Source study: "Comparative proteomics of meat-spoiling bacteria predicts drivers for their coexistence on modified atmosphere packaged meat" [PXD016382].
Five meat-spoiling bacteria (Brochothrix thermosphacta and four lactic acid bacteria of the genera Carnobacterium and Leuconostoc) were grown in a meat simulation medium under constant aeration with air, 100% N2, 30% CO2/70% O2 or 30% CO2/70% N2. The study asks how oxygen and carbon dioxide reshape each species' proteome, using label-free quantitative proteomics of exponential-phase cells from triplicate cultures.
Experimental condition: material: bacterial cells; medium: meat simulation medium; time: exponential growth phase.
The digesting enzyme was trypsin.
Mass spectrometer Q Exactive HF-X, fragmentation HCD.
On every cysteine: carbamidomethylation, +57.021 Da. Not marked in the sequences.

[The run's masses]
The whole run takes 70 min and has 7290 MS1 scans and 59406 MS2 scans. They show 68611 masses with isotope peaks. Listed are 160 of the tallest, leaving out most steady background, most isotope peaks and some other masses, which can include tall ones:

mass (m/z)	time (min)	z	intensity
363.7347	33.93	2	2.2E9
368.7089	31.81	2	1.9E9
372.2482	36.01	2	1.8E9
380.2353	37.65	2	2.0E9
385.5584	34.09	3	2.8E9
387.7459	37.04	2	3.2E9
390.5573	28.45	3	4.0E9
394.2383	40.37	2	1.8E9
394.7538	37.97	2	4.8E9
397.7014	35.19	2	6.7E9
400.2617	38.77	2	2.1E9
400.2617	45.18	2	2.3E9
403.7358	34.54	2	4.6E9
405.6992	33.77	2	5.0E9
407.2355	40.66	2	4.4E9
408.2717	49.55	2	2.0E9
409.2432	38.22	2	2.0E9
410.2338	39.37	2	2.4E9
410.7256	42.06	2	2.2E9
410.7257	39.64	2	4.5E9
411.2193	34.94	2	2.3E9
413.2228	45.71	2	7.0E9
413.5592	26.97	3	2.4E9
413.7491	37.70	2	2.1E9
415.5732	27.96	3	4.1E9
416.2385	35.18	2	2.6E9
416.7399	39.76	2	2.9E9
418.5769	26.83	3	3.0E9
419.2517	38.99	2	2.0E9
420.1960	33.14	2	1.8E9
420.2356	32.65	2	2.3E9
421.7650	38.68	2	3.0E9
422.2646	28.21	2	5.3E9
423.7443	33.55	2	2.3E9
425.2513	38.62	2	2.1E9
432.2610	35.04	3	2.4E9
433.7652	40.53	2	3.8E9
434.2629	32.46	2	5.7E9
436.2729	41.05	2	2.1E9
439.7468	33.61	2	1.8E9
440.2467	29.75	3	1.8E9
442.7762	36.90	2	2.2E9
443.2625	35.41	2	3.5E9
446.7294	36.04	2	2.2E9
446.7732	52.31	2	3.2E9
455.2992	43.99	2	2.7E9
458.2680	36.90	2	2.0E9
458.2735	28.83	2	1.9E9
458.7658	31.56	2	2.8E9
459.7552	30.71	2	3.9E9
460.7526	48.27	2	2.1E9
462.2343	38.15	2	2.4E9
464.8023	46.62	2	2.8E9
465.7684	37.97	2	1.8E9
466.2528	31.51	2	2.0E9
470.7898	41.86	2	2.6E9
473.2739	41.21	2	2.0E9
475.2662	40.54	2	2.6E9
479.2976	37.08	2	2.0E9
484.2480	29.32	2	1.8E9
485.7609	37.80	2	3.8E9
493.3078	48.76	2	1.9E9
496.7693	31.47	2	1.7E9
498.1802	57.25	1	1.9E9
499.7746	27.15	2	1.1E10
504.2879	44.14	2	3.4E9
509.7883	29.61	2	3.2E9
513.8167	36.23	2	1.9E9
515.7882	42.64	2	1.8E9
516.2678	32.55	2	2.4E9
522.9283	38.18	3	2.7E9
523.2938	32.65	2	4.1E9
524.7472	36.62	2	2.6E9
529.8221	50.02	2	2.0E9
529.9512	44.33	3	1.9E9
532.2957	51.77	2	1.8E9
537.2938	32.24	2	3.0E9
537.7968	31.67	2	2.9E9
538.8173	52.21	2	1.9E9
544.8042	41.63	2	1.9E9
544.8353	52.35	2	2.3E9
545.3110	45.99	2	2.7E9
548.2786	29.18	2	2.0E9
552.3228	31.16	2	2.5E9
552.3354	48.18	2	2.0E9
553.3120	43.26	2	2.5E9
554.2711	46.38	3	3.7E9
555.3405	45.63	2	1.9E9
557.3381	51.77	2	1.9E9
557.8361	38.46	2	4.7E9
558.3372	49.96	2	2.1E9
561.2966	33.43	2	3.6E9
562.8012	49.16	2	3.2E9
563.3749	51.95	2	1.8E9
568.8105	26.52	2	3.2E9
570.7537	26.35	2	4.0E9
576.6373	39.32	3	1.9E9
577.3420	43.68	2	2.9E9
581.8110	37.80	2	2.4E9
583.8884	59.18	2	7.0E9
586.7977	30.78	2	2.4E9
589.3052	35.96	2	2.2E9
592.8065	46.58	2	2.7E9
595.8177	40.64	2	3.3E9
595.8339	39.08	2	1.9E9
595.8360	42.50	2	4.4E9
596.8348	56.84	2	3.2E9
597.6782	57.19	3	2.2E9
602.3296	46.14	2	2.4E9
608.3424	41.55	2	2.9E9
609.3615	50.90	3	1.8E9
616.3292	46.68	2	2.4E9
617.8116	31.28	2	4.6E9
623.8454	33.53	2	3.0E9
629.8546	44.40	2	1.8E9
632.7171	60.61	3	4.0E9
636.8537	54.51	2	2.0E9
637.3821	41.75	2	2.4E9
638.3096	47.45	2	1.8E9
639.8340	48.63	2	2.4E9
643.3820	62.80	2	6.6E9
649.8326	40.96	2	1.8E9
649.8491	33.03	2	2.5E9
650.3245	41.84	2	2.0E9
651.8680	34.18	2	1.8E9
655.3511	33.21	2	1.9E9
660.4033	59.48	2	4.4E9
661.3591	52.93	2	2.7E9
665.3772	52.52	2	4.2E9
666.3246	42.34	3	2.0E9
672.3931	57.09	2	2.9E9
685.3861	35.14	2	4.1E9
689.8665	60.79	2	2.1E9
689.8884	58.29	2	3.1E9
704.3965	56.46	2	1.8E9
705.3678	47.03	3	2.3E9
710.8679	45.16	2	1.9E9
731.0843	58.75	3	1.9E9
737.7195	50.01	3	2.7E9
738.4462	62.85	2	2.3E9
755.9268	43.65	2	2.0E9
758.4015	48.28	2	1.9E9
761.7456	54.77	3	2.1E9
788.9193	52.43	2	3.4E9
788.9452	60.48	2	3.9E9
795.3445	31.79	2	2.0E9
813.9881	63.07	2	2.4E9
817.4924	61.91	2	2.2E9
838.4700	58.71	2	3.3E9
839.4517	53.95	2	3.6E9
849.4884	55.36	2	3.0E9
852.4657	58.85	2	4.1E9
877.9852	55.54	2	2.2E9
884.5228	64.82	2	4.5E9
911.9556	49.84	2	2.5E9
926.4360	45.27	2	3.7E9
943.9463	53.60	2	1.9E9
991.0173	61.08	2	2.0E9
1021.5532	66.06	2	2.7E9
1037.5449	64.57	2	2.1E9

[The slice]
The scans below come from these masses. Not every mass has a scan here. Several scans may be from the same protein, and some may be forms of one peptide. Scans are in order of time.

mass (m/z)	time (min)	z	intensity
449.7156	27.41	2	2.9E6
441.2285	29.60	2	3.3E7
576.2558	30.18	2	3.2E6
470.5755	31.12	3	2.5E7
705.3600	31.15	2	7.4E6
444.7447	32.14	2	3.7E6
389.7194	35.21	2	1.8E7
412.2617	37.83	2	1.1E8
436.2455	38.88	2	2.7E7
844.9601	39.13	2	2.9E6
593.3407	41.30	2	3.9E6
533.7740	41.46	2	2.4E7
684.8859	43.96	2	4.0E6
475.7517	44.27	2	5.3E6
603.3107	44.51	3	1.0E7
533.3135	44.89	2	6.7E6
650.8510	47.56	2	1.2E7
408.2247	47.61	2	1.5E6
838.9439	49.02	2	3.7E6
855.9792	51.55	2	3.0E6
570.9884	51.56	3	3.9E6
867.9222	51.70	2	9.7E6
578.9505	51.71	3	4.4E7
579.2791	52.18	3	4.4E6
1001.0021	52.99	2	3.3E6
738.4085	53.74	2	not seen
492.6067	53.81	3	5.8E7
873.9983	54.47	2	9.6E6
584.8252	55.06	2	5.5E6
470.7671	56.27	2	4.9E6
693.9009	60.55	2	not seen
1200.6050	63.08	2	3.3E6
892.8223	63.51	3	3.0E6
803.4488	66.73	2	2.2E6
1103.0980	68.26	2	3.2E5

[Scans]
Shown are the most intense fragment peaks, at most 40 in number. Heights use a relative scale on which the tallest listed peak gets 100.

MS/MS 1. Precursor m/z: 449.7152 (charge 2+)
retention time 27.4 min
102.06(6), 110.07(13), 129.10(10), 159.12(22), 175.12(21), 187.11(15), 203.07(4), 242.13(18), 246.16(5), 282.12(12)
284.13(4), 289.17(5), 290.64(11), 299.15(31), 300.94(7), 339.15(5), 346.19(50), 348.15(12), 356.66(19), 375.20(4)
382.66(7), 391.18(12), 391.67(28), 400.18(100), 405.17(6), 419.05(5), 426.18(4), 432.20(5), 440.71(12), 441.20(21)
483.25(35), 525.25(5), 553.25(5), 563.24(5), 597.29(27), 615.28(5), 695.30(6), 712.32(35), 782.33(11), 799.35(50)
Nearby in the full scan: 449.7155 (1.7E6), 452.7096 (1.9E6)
Candidate: VSDNHGNR, 0.99
Fragment matches: imm(H) at 110.07, a2 at 159.12, y1 at 175.12, b2 at 187.11, SD internal at 203.07, y4 2+ at 242.13, b3-H2O at 284.13, y2 at 289.17, y5-NH3 2+ at 290.64, y5 2+ at 299.15, y3 at 346.19, y6-NH3 2+ at 348.15, y6 2+ at 356.66, y7-H2O 2+ at 391.18, y7-NH3 2+ at 391.67, y7 2+ at 400.18, precursor-H2O 2+ at 440.71, precursor-NH3 2+ at 441.20, y4 at 483.25, a5 at 525.25, b5 at 553.25, y5 at 597.29, y6-NH3 at 695.30, y6 at 712.32, y7-NH3 at 782.33, y7 at 799.35

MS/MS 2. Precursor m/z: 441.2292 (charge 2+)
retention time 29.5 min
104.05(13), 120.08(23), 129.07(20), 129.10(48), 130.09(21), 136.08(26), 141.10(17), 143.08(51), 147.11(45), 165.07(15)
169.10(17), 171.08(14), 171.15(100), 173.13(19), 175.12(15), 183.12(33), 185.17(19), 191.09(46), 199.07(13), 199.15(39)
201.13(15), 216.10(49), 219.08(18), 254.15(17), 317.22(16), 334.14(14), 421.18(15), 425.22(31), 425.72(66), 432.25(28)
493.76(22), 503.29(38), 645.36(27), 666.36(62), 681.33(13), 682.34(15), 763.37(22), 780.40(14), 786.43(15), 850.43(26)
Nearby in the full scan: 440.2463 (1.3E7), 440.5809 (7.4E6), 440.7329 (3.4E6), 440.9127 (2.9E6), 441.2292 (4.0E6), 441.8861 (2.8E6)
Candidate: TNYADAVK, 0.99
Fragment matches: y1-H2O at 129.10, y1-NH3 at 130.09, imm(Y) at 136.08, y1 at 147.11, b2-NH3 at 199.07, b2 at 216.10, y3 at 317.22, YADA internal at 421.18, y4 at 432.25, y5 at 503.29, y6 at 666.36, y7-NH3 at 763.37, y7 at 780.40

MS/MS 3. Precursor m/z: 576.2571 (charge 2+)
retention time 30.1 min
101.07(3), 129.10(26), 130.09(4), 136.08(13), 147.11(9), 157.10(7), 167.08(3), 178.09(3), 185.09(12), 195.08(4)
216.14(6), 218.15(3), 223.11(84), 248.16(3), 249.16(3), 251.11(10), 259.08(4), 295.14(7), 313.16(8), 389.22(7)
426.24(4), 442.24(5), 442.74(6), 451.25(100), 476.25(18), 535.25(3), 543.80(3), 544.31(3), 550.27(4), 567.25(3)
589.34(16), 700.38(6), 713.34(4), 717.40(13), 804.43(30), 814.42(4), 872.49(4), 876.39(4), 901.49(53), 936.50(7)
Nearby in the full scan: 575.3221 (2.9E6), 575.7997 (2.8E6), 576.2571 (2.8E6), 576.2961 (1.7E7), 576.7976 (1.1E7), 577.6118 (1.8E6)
Candidate: QM(+15.99)YYMNSAK, 0.90
Fragment matches: a1 at 101.07, y1-H2O at 129.10, y1-NH3 at 130.09, imm(Y) at 136.08, y1 at 147.11, y2 at 218.15, b2-NH3 at 259.08, y5 at 550.27, precursor-H2O 2+ at 567.25, y6 at 713.34, y7 at 876.39

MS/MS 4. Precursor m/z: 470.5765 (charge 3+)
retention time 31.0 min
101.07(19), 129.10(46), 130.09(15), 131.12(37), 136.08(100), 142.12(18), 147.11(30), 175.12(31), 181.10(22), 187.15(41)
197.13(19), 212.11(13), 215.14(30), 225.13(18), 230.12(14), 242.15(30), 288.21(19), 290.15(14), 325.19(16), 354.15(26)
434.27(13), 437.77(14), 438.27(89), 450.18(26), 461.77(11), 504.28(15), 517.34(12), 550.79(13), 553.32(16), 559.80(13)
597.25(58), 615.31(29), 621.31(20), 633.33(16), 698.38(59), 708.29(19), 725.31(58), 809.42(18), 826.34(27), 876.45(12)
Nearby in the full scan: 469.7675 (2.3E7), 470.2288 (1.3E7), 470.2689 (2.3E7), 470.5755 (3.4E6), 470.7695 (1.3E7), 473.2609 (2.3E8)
Candidate: YQEIDKESEIR, 0.99
Fragment matches: imm(Q) at 101.07, imm(Y) at 136.08, y1 at 175.12, y2 at 288.21, y4 at 504.28, y9-H2O 2+ at 550.79, y9 2+ at 559.80, y5-H2O at 615.31, y5 at 633.33, y7 at 876.45

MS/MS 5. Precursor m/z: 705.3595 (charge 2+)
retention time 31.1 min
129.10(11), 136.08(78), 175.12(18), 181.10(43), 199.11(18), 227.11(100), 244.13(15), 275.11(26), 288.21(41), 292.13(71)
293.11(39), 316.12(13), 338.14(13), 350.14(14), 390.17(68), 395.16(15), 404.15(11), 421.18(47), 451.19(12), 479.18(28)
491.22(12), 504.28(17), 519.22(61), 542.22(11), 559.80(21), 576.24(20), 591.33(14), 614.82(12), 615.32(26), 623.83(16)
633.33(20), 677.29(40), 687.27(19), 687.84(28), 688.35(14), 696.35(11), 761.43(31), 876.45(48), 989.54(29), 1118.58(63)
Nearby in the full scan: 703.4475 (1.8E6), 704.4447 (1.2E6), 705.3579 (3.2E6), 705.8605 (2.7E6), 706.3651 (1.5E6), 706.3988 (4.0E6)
Same neutral mass as scan 4, in a different charge state and at about the same time. Shared peaks include scan 4's y1, y2, y4, y5, y7 and y9 2+.
Candidate: YQEIDKESEIR, 0.99
Fragment matches: imm(Y) at 136.08, y1 at 175.12, DK internal at 244.13, b2-NH3 at 275.11, y2 at 288.21, b2 at 292.13, b3-NH3 at 404.15, b3 at 421.18, y4 at 504.28, y9 2+ at 559.80, y10-H2O 2+ at 614.82, y5-H2O at 615.32, y10 2+ at 623.83, y5 at 633.33, precursor-H2O 2+ at 696.35, y6 at 761.43, y7 at 876.45, y8 at 989.54, y9 at 1118.58

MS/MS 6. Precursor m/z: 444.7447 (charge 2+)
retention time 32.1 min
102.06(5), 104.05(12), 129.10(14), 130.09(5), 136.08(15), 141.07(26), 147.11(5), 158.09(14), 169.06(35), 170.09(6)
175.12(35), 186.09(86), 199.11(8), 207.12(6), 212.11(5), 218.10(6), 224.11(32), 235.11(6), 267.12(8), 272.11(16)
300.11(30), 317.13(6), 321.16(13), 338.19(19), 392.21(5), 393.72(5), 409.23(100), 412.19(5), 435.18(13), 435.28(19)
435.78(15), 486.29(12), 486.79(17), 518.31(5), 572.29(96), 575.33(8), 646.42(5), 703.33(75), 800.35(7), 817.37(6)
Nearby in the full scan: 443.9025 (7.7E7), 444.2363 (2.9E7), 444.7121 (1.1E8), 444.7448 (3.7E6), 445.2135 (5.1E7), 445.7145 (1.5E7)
Candidate: TPNPLAM(+15.99)K selected as M+1, 0.60
Fragment matches: imm(M) at 104.05, y1-NH3 at 130.09, y1 at 147.11, b2 at 199.11, y7 2+ at 393.72, y5 at 575.33

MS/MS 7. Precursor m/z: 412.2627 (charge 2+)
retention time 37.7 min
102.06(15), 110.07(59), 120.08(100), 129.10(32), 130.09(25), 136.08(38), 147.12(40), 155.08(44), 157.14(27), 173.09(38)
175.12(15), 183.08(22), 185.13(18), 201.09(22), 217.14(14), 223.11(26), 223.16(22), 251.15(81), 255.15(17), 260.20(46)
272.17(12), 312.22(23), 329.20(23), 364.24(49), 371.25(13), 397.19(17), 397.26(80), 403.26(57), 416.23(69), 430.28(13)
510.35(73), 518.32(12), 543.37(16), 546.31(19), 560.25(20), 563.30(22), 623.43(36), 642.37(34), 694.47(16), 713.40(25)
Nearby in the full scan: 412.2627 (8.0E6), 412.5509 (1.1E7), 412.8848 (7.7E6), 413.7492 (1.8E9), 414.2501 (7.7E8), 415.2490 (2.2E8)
Candidate: EALLHLK, 0.99
Fragment matches: a1 at 102.06, imm(H) at 110.07, y1-H2O at 129.10, y1-NH3 at 130.09, y1 at 147.12, AL-CO internal at 157.14, a2 at 173.09, b2-H2O at 183.08, AL internal at 185.13, b2 at 201.09, LH-CO internal at 223.16, LH internal at 251.15, y2 at 260.20, y5 2+ at 312.22, LLH internal at 364.24, y3 at 397.26, precursor-H2O 2+ at 403.26, y4 at 510.35, b5-H2O at 546.31, y5 at 623.43, y6 at 694.47

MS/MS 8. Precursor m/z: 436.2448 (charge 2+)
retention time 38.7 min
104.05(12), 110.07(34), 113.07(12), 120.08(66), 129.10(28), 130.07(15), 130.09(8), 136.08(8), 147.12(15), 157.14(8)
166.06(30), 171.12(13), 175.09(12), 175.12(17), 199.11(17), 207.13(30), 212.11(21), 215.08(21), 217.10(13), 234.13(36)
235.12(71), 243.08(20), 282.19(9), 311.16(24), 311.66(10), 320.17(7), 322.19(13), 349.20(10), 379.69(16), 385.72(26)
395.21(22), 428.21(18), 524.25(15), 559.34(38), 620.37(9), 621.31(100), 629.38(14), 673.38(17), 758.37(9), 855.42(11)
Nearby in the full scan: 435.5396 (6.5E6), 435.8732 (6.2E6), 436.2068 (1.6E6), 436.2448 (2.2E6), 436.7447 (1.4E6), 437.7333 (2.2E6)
Candidate: TPNPLAMK, 0.99
Fragment matches: imm(M) at 104.05, y1-H2O at 129.10, y1-NH3 at 130.09, y1 at 147.12, a2 at 171.12, b2 at 199.11, y3 at 349.20, y7 2+ at 385.72, y5 at 559.34, y6 at 673.38
Looks chimeric with: NFGMPHPEGYR (3+, m/z 435.54): y1 at 175.12, y3 at 395.21, y4 at 524.25, y5 at 621.31, y6 at 758.37, y7 at 855.42

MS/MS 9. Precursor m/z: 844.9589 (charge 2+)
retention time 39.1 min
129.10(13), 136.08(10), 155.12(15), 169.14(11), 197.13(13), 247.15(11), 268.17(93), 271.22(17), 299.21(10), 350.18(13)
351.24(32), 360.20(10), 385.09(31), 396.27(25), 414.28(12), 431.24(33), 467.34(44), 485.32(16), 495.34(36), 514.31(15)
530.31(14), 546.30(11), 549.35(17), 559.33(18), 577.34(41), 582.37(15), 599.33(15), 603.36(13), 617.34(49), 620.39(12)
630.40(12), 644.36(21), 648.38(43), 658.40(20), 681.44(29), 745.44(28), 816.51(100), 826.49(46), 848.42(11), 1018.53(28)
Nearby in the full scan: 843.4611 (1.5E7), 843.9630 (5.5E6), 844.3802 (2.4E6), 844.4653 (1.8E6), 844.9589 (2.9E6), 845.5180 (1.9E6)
Candidate: LTGGQTIGLTAEQSANK, 0.60
Fragment matches: b2-H2O at 197.13, y8 at 848.42, y10 at 1018.53

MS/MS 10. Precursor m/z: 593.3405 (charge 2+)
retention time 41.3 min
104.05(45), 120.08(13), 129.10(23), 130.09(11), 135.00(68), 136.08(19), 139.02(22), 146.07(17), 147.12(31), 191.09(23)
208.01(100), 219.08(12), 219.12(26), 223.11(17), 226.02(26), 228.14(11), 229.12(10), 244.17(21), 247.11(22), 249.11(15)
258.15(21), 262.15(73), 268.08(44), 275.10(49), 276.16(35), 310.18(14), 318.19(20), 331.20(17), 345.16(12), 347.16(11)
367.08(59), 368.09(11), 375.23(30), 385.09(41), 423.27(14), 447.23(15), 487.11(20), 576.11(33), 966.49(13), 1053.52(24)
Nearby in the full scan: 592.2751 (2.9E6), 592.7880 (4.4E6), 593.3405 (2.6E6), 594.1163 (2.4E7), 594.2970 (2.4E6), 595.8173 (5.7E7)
Candidate: SAYHIGVPLTK, 0.60
Fragment matches: y1-NH3 at 130.09, imm(Y) at 136.08, y1 at 147.12

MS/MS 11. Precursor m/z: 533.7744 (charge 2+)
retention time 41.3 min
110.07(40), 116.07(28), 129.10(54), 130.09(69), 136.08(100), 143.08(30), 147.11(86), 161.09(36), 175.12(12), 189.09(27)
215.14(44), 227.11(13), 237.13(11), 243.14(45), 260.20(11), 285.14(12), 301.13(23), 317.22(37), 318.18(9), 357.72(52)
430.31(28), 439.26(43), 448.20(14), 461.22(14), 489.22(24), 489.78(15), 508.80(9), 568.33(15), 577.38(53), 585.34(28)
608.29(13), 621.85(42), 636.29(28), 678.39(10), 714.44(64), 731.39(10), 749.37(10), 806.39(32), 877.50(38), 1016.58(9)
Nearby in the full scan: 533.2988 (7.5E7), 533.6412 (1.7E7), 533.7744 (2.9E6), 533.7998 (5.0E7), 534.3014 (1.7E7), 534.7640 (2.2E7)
Candidate: QSFSWNGLK, 0.30
Fragment matches: y1-NH3 at 130.09, y1 at 147.11, y2 at 260.20, y3 at 317.22, y8-NH3 2+ at 461.22, b5 at 636.29

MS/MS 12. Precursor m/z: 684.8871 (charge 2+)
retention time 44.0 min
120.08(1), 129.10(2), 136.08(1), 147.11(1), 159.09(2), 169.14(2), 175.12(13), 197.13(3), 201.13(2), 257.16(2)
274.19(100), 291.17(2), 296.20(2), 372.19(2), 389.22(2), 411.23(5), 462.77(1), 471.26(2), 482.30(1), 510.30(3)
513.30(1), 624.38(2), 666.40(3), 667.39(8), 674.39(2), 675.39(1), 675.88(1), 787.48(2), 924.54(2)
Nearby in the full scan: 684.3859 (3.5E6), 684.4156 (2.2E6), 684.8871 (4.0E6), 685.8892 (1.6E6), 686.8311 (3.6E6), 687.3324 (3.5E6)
Candidate: VGWTHLAVNVGSK selected as M+1, 0.90
Fragment matches: a2 at 129.10, y1 at 147.11, imm(W) at 159.09, y3 at 291.17, y9 2+ at 462.77, y10 2+ at 513.30, y7 at 674.39, y8 at 787.48, y9 at 924.54

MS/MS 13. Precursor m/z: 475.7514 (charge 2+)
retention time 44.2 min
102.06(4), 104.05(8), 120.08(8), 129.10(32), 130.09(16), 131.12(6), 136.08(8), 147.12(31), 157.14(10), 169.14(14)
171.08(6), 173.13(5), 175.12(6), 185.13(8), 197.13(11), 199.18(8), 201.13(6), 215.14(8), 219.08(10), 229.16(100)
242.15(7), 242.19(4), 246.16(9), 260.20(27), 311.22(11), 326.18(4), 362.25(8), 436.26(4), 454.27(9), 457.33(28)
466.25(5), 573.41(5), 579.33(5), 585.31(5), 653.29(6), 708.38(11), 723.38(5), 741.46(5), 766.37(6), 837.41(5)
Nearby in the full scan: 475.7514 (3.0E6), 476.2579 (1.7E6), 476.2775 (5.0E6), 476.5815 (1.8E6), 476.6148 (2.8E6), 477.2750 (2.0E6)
Candidate: IAIFDEDK, 0.99
Fragment matches: imm(E) at 102.06, imm(F) at 120.08, y1-H2O at 129.10, y1-NH3 at 130.09, y1 at 147.12, a2 at 157.14, b2 at 185.13, y5 at 653.29, y6 at 766.37, y7 at 837.41

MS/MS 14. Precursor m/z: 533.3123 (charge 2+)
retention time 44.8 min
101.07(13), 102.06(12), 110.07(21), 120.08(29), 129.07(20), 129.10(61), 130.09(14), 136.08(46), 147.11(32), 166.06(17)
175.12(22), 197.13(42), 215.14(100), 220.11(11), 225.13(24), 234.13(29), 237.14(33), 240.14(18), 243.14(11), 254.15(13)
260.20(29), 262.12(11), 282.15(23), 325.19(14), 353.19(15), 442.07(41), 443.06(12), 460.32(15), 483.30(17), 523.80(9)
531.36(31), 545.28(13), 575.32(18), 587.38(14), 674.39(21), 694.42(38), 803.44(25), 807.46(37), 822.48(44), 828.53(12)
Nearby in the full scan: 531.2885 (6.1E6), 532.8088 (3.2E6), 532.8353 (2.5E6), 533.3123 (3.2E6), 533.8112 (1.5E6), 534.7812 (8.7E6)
Candidate: EIGAYATVLK selected as M+1, 0.99
Fragment matches: GA-CO internal at 101.07, a1 at 102.06, GA internal at 129.07, y1-H2O at 129.10, y1-NH3 at 130.09, imm(Y) at 136.08, y1 at 147.11, a2 at 215.14, b2-H2O at 225.13, b2 at 243.14, y2 at 260.20, b3-H2O at 282.15, b4-H2O at 353.19, y4 at 460.32, precursor-H2O 2+ at 523.80, y5 at 531.36, y6 at 694.42, y8 at 822.48

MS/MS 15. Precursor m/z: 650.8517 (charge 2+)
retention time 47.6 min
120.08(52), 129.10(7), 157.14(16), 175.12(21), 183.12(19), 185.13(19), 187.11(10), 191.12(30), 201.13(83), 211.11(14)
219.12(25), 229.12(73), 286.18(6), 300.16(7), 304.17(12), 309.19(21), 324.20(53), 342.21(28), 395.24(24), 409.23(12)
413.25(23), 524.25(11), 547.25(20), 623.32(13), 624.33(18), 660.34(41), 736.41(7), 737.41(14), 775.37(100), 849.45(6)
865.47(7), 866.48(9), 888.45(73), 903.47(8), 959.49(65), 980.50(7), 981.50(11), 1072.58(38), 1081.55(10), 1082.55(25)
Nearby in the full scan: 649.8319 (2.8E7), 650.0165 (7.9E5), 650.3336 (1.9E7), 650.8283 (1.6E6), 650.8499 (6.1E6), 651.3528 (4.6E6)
Candidate: EVLAIDINEER, 0.99
Fragment matches: LA-CO internal at 157.14, y1 at 175.12, LA internal at 185.13, a2 at 201.13, b2-H2O at 211.11, b2 at 229.12, AID internal at 300.16, y2 at 304.17, b3-H2O at 324.20, b3 at 342.21, b4-H2O at 395.24, b4 at 413.25, y4 at 547.25, y5 at 660.34, y6 at 775.37, y7 at 888.45, y8 at 959.49, b9-NH3 at 980.50, y9 at 1072.58
Looks chimeric with: FATDQLVDYAR (2+, m/z 649.83): b2 at 219.12, y3 at 409.23, y4 at 524.25, y5 at 623.32, y6 at 736.41

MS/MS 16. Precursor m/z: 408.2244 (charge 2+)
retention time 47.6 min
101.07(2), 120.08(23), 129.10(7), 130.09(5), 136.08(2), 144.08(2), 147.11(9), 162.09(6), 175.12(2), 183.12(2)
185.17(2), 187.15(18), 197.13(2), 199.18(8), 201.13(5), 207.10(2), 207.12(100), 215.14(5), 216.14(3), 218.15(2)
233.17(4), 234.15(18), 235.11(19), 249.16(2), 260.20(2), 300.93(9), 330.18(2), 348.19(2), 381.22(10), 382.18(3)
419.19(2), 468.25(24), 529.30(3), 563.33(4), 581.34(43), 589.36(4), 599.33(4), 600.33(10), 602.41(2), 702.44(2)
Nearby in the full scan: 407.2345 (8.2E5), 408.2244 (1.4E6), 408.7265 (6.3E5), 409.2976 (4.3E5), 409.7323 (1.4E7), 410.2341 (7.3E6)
Candidate: SFLSFSK, 0.98
Fragment matches: imm(F) at 120.08, y1-H2O at 129.10, y1-NH3 at 130.09, y1 at 147.11, LS-H2O internal at 183.12, LS internal at 201.13, a2 at 207.12, y2-H2O at 216.14, y2 at 234.15, b2 at 235.11, b3-H2O at 330.18, b3 at 348.19, y3 at 381.22, y4 at 468.25, y5-H2O at 563.33, y5 at 581.34

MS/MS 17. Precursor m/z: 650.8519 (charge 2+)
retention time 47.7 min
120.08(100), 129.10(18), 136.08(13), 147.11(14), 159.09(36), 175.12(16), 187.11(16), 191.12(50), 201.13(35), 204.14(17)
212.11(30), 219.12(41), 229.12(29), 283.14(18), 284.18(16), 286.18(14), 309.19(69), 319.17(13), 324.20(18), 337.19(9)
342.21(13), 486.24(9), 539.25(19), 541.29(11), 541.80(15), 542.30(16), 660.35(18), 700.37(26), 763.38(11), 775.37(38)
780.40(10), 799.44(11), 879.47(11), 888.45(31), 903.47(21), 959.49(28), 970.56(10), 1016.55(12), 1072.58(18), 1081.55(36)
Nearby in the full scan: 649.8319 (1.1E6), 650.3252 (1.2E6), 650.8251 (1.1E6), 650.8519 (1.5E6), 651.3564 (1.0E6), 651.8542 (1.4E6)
Same precursor as scan 15 and at about the same time. Recurring here: scan 15's b2, b3, y1, y6, y7, y8 and y9.
Candidate: EVLAIDINEER, 0.99
Fragment matches: y1 at 175.12, a2 at 201.13, b2 at 229.12, b3-H2O at 324.20, b3 at 342.21, y6 at 775.37, y7 at 888.45, y8 at 959.49, y9 at 1072.58

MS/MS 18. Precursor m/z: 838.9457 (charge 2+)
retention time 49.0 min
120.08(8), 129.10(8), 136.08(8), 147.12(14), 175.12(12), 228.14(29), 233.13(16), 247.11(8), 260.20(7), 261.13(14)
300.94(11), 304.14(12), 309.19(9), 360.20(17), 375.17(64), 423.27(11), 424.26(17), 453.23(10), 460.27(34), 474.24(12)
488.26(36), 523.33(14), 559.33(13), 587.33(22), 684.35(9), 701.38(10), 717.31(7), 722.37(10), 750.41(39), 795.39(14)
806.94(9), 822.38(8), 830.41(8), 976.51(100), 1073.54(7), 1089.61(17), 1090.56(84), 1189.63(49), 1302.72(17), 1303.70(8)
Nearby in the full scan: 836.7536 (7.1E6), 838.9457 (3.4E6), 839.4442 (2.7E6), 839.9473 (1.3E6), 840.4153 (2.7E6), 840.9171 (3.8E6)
Candidate: AGVM(+15.99)IVNPEPTEYIK, 0.99
Fragment matches: y1-H2O at 129.10, imm(Y) at 136.08, y1 at 147.12, b3 at 228.14, M(+15.99)I-CO internal at 233.13, VM(+15.99) internal at 247.11, y2 at 260.20, M(+15.99)I internal at 261.13, GVM(+15.99) internal at 304.14, VM(+15.99)I internal at 360.20, b4 at 375.17, y3 at 423.27, b5-CH4SO at 424.26, a5 at 460.27, M(+15.99)IVN internal at 474.24, b5 at 488.26, b6-CH4SO at 523.33, a6 at 559.33, b6 at 587.33, b7-NH3 at 684.35, b7 at 701.38, PEPTEY internal at 717.31, y6 at 750.41, y8 at 976.51, y9 at 1090.56, y10 at 1189.63, y11 at 1302.72

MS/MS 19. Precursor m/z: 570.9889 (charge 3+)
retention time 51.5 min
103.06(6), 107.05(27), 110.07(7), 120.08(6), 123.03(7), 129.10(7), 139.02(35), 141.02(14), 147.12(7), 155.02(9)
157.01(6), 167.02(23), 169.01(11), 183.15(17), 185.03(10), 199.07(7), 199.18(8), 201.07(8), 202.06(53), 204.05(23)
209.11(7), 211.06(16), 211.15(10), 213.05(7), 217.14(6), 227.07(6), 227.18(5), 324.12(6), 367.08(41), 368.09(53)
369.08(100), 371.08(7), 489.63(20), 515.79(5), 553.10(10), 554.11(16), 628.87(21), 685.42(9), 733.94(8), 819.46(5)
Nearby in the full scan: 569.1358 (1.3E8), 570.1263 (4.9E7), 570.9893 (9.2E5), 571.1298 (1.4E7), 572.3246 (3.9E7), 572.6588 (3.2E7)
Candidate: EDPIILNALKDENVK, 0.90
Fragment matches: y1-H2O at 129.10, y1 at 147.12, b2-H2O at 227.07, b3-H2O at 324.12, y13 3+ at 489.63, y9 2+ at 515.79, y11 2+ at 628.87, y12 2+ at 685.42, y13 2+ at 733.94

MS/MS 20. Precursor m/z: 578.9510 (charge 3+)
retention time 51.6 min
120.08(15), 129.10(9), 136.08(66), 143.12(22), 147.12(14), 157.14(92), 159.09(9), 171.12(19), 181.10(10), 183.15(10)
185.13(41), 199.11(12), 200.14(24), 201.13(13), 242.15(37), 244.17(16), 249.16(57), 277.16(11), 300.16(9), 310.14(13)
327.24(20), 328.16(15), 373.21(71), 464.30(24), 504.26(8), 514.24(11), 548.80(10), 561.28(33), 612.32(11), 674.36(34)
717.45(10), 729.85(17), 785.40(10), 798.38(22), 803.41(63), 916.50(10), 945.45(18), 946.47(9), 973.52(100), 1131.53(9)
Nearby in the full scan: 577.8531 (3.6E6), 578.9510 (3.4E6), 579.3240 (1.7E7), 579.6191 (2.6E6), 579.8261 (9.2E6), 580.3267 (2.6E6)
Candidate: IYPTEWFGEVDNHK, 0.90
Fragment matches: imm(F) at 120.08, y1-H2O at 129.10, imm(Y) at 136.08, y1 at 147.12, imm(W) at 159.09, a2 at 249.16, b2 at 277.16, PTE-H2O internal at 310.14, PTE internal at 328.16, PTEW internal at 514.24, y5 at 612.32, y12 2+ at 729.85, y7 at 798.38, y8 at 945.45, y9 at 1131.53
Looks chimeric with: ALGIELGMPEK (2+, m/z 579.32): b2 at 185.13, b3 at 242.15, y3 at 373.21, y4 at 504.26, y5 at 561.28, y6 at 674.36, y7 at 803.41, y8 at 916.50, y9 at 973.52

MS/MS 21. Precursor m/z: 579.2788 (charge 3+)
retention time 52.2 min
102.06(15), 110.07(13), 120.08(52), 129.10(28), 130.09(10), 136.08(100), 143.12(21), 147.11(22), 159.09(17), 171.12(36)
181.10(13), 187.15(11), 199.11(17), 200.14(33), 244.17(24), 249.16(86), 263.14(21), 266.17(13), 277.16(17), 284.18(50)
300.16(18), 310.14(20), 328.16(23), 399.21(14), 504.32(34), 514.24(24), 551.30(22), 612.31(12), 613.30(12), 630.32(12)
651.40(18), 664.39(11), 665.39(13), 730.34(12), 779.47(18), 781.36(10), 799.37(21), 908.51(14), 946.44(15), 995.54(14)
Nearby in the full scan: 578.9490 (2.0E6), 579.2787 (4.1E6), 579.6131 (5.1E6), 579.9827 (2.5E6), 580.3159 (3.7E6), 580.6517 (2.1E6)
Against scan 20, this peptide measures about 0.98 Da heavier. The peaks in common include scan 20's b2 and y1. Shifted by that mass, divided by the ion's charge: scan 20's y5 to 613.30, y7 to 799.37, y8 to 946.44, y12 2+ to 730.34.
Candidate: IYPTEWFGEVDN(+0.98)HK, 0.99
Fragment matches: imm(E) at 102.06, imm(H) at 110.07, imm(F) at 120.08, y1-H2O at 129.10, y1-NH3 at 130.09, imm(Y) at 136.08, y1 at 147.11, imm(W) at 159.09, PT-CO internal at 171.12, PT-H2O internal at 181.10, PT internal at 199.11, a2 at 249.16, y2-H2O at 266.17, b2 at 277.16, y2 at 284.18, PTE-H2O internal at 310.14, PTE internal at 328.16, y3 at 399.21, y4 at 514.24, y5 at 613.30, y12 2+ at 730.34, y7-H2O at 781.36, y7 at 799.37, y8 at 946.44

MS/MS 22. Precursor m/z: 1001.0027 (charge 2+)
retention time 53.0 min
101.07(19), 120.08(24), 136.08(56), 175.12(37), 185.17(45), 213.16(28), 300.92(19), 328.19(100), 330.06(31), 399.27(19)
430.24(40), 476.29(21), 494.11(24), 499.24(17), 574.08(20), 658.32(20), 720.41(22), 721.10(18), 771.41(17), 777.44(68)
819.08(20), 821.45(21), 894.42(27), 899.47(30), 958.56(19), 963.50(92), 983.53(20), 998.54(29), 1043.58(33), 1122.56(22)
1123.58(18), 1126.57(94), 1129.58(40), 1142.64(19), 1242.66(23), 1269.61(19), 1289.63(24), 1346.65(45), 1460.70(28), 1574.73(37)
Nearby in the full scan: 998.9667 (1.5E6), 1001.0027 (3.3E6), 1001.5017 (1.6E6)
Candidate: VIDVNNGYYGEGPFSTIR, 0.99
Fragment matches: imm(F) at 120.08, imm(Y) at 136.08, y1 at 175.12, a2 at 185.17, b2 at 213.16, b3 at 328.19, y4 at 476.29, y6 at 720.41, y7 at 777.44, y9 at 963.50, y10 at 1126.57, y11 at 1289.63, y12 at 1346.65, y13 at 1460.70, y14 at 1574.73

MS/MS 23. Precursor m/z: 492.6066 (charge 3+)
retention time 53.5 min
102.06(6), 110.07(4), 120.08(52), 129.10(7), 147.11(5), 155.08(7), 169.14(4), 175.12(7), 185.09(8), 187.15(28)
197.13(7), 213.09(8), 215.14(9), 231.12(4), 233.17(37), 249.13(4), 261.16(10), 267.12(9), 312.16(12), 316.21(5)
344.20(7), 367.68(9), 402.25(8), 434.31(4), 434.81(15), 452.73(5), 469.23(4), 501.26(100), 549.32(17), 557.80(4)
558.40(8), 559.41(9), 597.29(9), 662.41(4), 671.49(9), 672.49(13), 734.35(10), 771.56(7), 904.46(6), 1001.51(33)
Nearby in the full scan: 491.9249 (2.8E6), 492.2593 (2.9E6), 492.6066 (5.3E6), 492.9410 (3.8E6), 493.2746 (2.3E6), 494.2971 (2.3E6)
Candidate: LFTIPGLHQMYR, 0.99
Fragment matches: imm(H) at 110.07, imm(F) at 120.08, PG internal at 155.08, y1 at 175.12, TI-CO internal at 187.15, TI-H2O internal at 197.13, TI internal at 215.14, FT-H2O internal at 231.12, a2 at 233.17, FT internal at 249.13, b2 at 261.16, b3-H2O at 344.20, y5 2+ at 367.68, y7 2+ at 452.73, y3 at 469.23, y8 2+ at 501.26, y9 2+ at 557.80, y4 at 597.29, y5 at 734.35, y7 at 904.46, y8 at 1001.51

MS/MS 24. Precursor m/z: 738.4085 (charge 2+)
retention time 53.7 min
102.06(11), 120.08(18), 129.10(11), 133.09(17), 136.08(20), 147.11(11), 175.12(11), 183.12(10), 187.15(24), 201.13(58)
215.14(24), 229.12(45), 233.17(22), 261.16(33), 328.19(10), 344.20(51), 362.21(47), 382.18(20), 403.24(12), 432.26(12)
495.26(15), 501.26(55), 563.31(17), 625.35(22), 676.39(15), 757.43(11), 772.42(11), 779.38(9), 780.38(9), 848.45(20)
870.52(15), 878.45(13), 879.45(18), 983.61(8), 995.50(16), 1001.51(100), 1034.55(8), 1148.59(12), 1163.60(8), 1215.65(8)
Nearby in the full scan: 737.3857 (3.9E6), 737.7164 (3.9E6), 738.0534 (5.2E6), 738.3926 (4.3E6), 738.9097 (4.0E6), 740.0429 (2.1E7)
Same neutral mass as scan 23, at another charge and at about the same time. The peaks in common include that scan's b2, y1, y8 and y8 2+.
Candidate: LFTIPGLHQMYR, 0.90
Fragment matches: imm(F) at 120.08, imm(Y) at 136.08, y1 at 175.12, TI-CO internal at 187.15, TI internal at 215.14, a2 at 233.17, b2 at 261.16, b3-H2O at 344.20, b3 at 362.21, y8 2+ at 501.26, y8 at 1001.51, y10 at 1215.65

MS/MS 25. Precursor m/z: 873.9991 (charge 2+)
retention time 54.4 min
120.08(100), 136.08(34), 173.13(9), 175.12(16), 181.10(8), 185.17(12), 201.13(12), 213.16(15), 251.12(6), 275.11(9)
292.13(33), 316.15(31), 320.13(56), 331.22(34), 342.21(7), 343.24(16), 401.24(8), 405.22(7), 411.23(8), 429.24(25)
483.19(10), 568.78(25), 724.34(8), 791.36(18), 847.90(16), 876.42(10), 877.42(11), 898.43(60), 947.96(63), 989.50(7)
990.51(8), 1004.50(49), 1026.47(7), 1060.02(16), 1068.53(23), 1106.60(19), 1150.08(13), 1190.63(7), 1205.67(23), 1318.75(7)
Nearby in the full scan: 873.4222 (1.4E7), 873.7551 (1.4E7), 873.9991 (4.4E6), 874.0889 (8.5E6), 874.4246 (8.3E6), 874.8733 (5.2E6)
Candidate: SIDLIVSNTGYIQPVK, 0.90
Fragment matches: imm(Y) at 136.08, a2 at 173.13, b2 at 201.13, b3 at 316.15, IDL internal at 342.21, y3 at 343.24, a4 at 401.24, YIQ internal at 405.22, b4-H2O at 411.23, b4 at 429.24, y10 at 1106.60, y11 at 1205.67, y12 at 1318.75

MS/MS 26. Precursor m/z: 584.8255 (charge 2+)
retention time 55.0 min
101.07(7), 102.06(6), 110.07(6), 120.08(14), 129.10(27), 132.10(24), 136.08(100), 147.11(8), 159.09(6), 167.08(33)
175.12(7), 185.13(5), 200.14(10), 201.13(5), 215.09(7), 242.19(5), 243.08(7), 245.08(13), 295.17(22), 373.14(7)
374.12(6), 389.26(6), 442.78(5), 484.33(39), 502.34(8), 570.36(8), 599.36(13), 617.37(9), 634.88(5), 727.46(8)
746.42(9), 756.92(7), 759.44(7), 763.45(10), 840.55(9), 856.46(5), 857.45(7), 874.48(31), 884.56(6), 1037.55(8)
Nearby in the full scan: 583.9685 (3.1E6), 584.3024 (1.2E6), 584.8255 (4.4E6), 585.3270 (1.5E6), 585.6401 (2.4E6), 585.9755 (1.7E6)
Candidate: KLFLDEQYL, 0.99
Fragment matches: imm(Q) at 101.07, imm(E) at 102.06, imm(F) at 120.08, y1 at 132.10, imm(Y) at 136.08, b2 at 242.19, DE internal at 245.08, y2 at 295.17, DEQ internal at 373.14, b3 at 389.26, b4-H2O at 484.33, b4 at 502.34, b5-H2O at 599.36, b5 at 617.37, b6 at 746.42, b7-H2O at 856.46, b7-NH3 at 857.45, b7 at 874.48, b8 at 1037.55

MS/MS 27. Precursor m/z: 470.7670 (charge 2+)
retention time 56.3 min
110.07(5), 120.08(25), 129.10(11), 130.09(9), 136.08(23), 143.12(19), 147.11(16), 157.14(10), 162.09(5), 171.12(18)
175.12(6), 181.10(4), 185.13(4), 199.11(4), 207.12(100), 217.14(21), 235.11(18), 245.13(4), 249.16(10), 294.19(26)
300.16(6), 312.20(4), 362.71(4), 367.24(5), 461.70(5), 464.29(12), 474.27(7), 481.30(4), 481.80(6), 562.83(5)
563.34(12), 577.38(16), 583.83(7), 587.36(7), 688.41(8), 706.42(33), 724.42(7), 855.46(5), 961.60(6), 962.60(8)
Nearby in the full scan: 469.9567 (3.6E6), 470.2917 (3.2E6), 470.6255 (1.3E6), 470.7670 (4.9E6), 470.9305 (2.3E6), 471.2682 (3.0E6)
Candidate: SFELGIFK, 0.99
Fragment matches: imm(F) at 120.08, y1-H2O at 129.10, y1-NH3 at 130.09, LG-CO internal at 143.12, y1 at 147.11, LG internal at 171.12, a2 at 207.12, b2 at 235.11, y2 at 294.19, ELG internal at 300.16, y4 at 464.29, y5 at 577.38, y6-H2O at 688.41, y6 at 706.42

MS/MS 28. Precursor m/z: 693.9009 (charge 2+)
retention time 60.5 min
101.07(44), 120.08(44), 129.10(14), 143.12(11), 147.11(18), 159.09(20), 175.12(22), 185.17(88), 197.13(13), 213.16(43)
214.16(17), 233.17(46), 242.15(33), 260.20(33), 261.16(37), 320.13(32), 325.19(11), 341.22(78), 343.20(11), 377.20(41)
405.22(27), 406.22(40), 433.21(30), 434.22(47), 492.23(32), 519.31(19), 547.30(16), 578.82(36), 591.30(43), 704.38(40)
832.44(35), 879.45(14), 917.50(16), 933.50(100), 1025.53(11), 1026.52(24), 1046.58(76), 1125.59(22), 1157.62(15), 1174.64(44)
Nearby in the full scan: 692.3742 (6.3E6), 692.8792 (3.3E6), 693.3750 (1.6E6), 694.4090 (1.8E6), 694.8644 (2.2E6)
Candidate: VIQLTQLVDAMR, 0.99
Fragment matches: imm(Q) at 101.07, y1 at 175.12, a2 at 185.17, b2 at 213.16, IQ-CO internal at 214.16, IQ internal at 242.15, QLT-H2O internal at 325.19, b3 at 341.22, QLT internal at 343.20, y3 at 377.20, y4 at 492.23, y10-H2O 2+ at 578.82, y5 at 591.30, y6 at 704.38, y7 at 832.44, y8 at 933.50, y9 at 1046.58, y10-NH3 at 1157.62, y10 at 1174.64

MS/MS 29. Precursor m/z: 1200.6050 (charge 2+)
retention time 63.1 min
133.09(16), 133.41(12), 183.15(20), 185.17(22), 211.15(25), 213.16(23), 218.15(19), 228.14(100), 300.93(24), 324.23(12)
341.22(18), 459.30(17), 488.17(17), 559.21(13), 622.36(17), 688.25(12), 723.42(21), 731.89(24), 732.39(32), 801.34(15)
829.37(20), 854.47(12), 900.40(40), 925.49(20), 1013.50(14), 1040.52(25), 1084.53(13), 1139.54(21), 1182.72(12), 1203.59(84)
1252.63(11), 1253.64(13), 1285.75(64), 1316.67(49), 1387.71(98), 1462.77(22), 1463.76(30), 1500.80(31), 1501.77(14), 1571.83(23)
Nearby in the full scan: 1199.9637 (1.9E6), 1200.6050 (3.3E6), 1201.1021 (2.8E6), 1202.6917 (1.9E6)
Candidate: IVEDDQEAIAIYDAMTYQIAK, 0.99
Fragment matches: a2 at 185.17, b2 at 213.16, y2 at 218.15, y4 at 459.30, EDDQ internal at 488.17, y5 at 622.36, y6 at 723.42, b7 at 829.37, y7 at 854.47, b8 at 900.40, y8 at 925.49, b9 at 1013.50, y9 at 1040.52, b10 at 1084.53, y10 at 1203.59, y11 at 1316.67, y12 at 1387.71, y13 at 1500.80, y14 at 1571.83

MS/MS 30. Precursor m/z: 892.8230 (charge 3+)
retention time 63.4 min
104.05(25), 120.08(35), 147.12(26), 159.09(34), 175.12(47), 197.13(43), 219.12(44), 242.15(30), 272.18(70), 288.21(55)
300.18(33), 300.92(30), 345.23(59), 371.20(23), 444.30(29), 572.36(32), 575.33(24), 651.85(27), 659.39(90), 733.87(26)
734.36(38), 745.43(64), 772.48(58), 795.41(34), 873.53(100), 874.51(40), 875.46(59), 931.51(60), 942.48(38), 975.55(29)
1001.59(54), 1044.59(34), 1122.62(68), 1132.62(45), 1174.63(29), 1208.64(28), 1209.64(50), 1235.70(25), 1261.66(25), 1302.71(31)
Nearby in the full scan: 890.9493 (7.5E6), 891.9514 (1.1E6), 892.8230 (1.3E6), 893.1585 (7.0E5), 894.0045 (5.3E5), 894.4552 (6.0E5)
Candidate: WIAPIHIVEDQLEMQTLSQVGLR, 0.99
Fragment matches: imm(M) at 104.05, imm(W) at 159.09, y1 at 175.12, QL internal at 242.15, a2 at 272.18, y2 at 288.21, b2 at 300.18, y3 at 345.23, b3 at 371.20, y4 at 444.30, y5 at 572.36, b11 2+ at 651.85, y6 at 659.39, y7 at 772.48, y8 at 873.53, y9 at 1001.59, y10 at 1132.62, b10 at 1174.63, y11 at 1261.66, b11 at 1302.71

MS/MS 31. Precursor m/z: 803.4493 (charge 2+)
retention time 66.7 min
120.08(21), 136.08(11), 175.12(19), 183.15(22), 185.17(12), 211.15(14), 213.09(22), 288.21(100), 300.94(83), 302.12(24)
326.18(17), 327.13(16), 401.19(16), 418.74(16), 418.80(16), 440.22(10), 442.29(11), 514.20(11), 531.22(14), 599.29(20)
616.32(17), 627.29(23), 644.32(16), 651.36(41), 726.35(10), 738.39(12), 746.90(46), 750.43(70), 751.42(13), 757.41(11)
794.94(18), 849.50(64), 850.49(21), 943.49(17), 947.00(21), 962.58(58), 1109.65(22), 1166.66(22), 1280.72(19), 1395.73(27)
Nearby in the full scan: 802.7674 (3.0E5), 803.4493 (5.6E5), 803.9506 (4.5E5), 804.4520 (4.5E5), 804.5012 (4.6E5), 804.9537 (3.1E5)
Candidate: LPDNGFLVVFTDLR, 0.99
Fragment matches: imm(F) at 120.08, y1 at 175.12, a2 at 183.15, b2 at 211.15, PD internal at 213.09, y2 at 288.21, b3 at 326.18, PDN internal at 327.13, b4 at 440.22, PDNGF internal at 531.22, b6-NH3 at 627.29, y5 at 651.36, y13-NH3 2+ at 738.39, y13 2+ at 746.90, y6 at 750.43, precursor-NH3 2+ at 794.94, y7 at 849.50, y8 at 962.58, y9 at 1109.65, y10 at 1166.66, y11 at 1280.72

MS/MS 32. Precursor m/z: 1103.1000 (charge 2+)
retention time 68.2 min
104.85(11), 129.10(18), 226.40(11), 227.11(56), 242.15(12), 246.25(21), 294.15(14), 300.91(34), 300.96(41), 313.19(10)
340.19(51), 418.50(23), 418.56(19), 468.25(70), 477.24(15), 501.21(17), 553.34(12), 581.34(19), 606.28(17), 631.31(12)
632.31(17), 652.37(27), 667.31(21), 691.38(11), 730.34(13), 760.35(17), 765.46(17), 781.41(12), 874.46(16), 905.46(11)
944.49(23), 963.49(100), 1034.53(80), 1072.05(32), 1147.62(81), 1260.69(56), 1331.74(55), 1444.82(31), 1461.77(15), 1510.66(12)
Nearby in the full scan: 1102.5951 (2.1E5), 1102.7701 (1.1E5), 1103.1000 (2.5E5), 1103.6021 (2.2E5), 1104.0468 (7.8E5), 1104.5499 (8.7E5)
Candidate: EYPELQLAIIAPFIEQDSK selected as M+1, 0.90
Fragment matches: y1-H2O at 129.10, PE internal at 227.11, LQ internal at 242.15, QLA internal at 313.19, PEL internal at 340.19, PELQ internal at 468.25, y4 at 477.24, b4-H2O at 501.21, y5 at 606.28, b5 at 632.31, PELQLA internal at 652.37, b6 at 760.35, b8 at 944.49, y8 at 963.49, y9 at 1034.53, y10 at 1147.62, y11 at 1260.69, y12 at 1331.74, y13 at 1444.82

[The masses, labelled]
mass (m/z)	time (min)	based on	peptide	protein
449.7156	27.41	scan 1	VSDNHGNR	ysnB
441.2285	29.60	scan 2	TNYADAVK	endopeptidase La (A0A1D2LHV6)
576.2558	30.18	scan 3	QM(+15.99)YYMNSAK	endopeptidase La (A0A1D2LHV6)
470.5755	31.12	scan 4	YQEIDKESEIR	endopeptidase La (A0A1D2LHV6)
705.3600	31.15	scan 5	YQEIDKESEIR	endopeptidase La (A0A1D2LHV6)
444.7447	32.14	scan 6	TPNPLAM(+15.99)K selected as M+1 (uncertain)	Putative N-terminal domain scaffold protein Nfu/NifU (A0A1D2LA25), if the peptide is right
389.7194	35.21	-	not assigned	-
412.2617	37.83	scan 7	EALLHLK	ysnB
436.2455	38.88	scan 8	TPNPLAMK	Putative N-terminal domain scaffold protein Nfu/NifU (A0A1D2LA25)
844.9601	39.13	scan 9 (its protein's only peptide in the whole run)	LTGGQTIGLTAEQSANK (uncertain)	Helicase Helix-turn-helix domain-containing protein (A0A1D2LDV8), if the peptide is right (rests on one peptide)
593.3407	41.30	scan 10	SAYHIGVPLTK (uncertain)	Cation:proton antiporter (A0A291KGP4), if the peptide is right
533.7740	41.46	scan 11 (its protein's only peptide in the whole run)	QSFSWNGLK (only a guess)	lrgA, if the peptide is right (rests on one peptide)
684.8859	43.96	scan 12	VGWTHLAVNVGSK selected as M+1	yyaH
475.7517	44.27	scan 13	IAIFDEDK	buk
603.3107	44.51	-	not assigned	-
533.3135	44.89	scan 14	EIGAYATVLK selected as M+1	buk
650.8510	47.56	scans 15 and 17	EVLAIDINEER	ktrC
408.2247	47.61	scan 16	SFLSFSK	Putative membrane hydrolase (YfhP) (A0A2X0QKC4)
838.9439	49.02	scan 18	AGVM(+15.99)IVNPEPTEYIK	ktrC
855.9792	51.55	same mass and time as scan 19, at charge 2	EDPIILNALKDENVK	Putative membrane hydrolase (YfhP) (A0A2X0QKC4)
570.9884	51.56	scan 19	EDPIILNALKDENVK	Putative membrane hydrolase (YfhP) (A0A2X0QKC4)
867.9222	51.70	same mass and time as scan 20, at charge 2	IYPTEWFGEVDNHK	ysnB
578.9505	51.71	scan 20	IYPTEWFGEVDNHK	ysnB
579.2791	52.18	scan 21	IYPTEWFGEVDN(+0.98)HK	ysnB
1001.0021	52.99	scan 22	VIDVNNGYYGEGPFSTIR	buk
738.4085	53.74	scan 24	LFTIPGLHQMYR	Putative N-terminal domain scaffold protein Nfu/NifU (A0A1D2LA25)
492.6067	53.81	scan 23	LFTIPGLHQMYR	Putative N-terminal domain scaffold protein Nfu/NifU (A0A1D2LA25)
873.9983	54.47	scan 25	SIDLIVSNTGYIQPVK	buk
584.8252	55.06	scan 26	KLFLDEQYL	Putative membrane hydrolase (YfhP) (A0A2X0QKC4)
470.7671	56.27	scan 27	SFELGIFK	UPF0398 protein CNY62_10740 (A0A291KIC0)
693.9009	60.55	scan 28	VIQLTQLVDAMR	Cation:proton antiporter (A0A291KGP4)
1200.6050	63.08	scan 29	IVEDDQEAIAIYDAMTYQIAK	buk
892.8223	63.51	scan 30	WIAPIHIVEDQLEMQTLSQVGLR	buk
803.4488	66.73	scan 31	LPDNGFLVVFTDLR	Putative membrane hydrolase (YfhP) (A0A2X0QKC4)
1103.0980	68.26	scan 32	EYPELQLAIIAPFIEQDSK selected as M+1	UPF0398 protein CNY62_10740 (A0A291KIC0)

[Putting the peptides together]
- Scans 1, 7, 20 and 21: 3 peptides of Phosphoesterase (ysnB, A0A1D2KT03). These scans cover residues 6-20 and 60-73 of its 169 residues.
- Scans 2, 3, 4 and 5: 3 peptides of endopeptidase La (BTBSAS_30090, A0A1D2LHV6). These scans cover residues 78-88, 101-109 and 313-320 of its 352 residues.
- Scans 8, 23 and 24: 2 peptides of Putative N-terminal domain scaffold protein Nfu/NifU (BTBSAS_140016, A0A1D2LA25). These scans cover residues 9-16 and 46-57 of its 85 residues. Scan 6 may belong here too.
- Scans 13, 14, 22, 25, 29 and 30: 6 peptides of Probable butyrate kinase (buk, A0A2X0QIZ3). These scans cover residues 26-33, 78-93, 208-225, 273-303 and 331-353 of its 373 residues.
- Scans 15, 17 and 18: 2 peptides of Potassium uptake protein (ktrC, A0A1D2LBG0). These scans cover residues 33-43 and 189-203 of its 225 residues.
- Scans 16, 19, 26 and 31: 4 peptides of Putative membrane hydrolase (YfhP) (BTBSAS_260005, A0A2X0QKC4). These scans cover residues 241-262, 271-284 and 322-330 of its 330 residues.
- Scans 27 and 32: 2 peptides of UPF0398 protein CNY62_10740 (CNY62_10740, A0A291KIC0). These scans cover residues 12-19 and 69-87 of its 183 residues.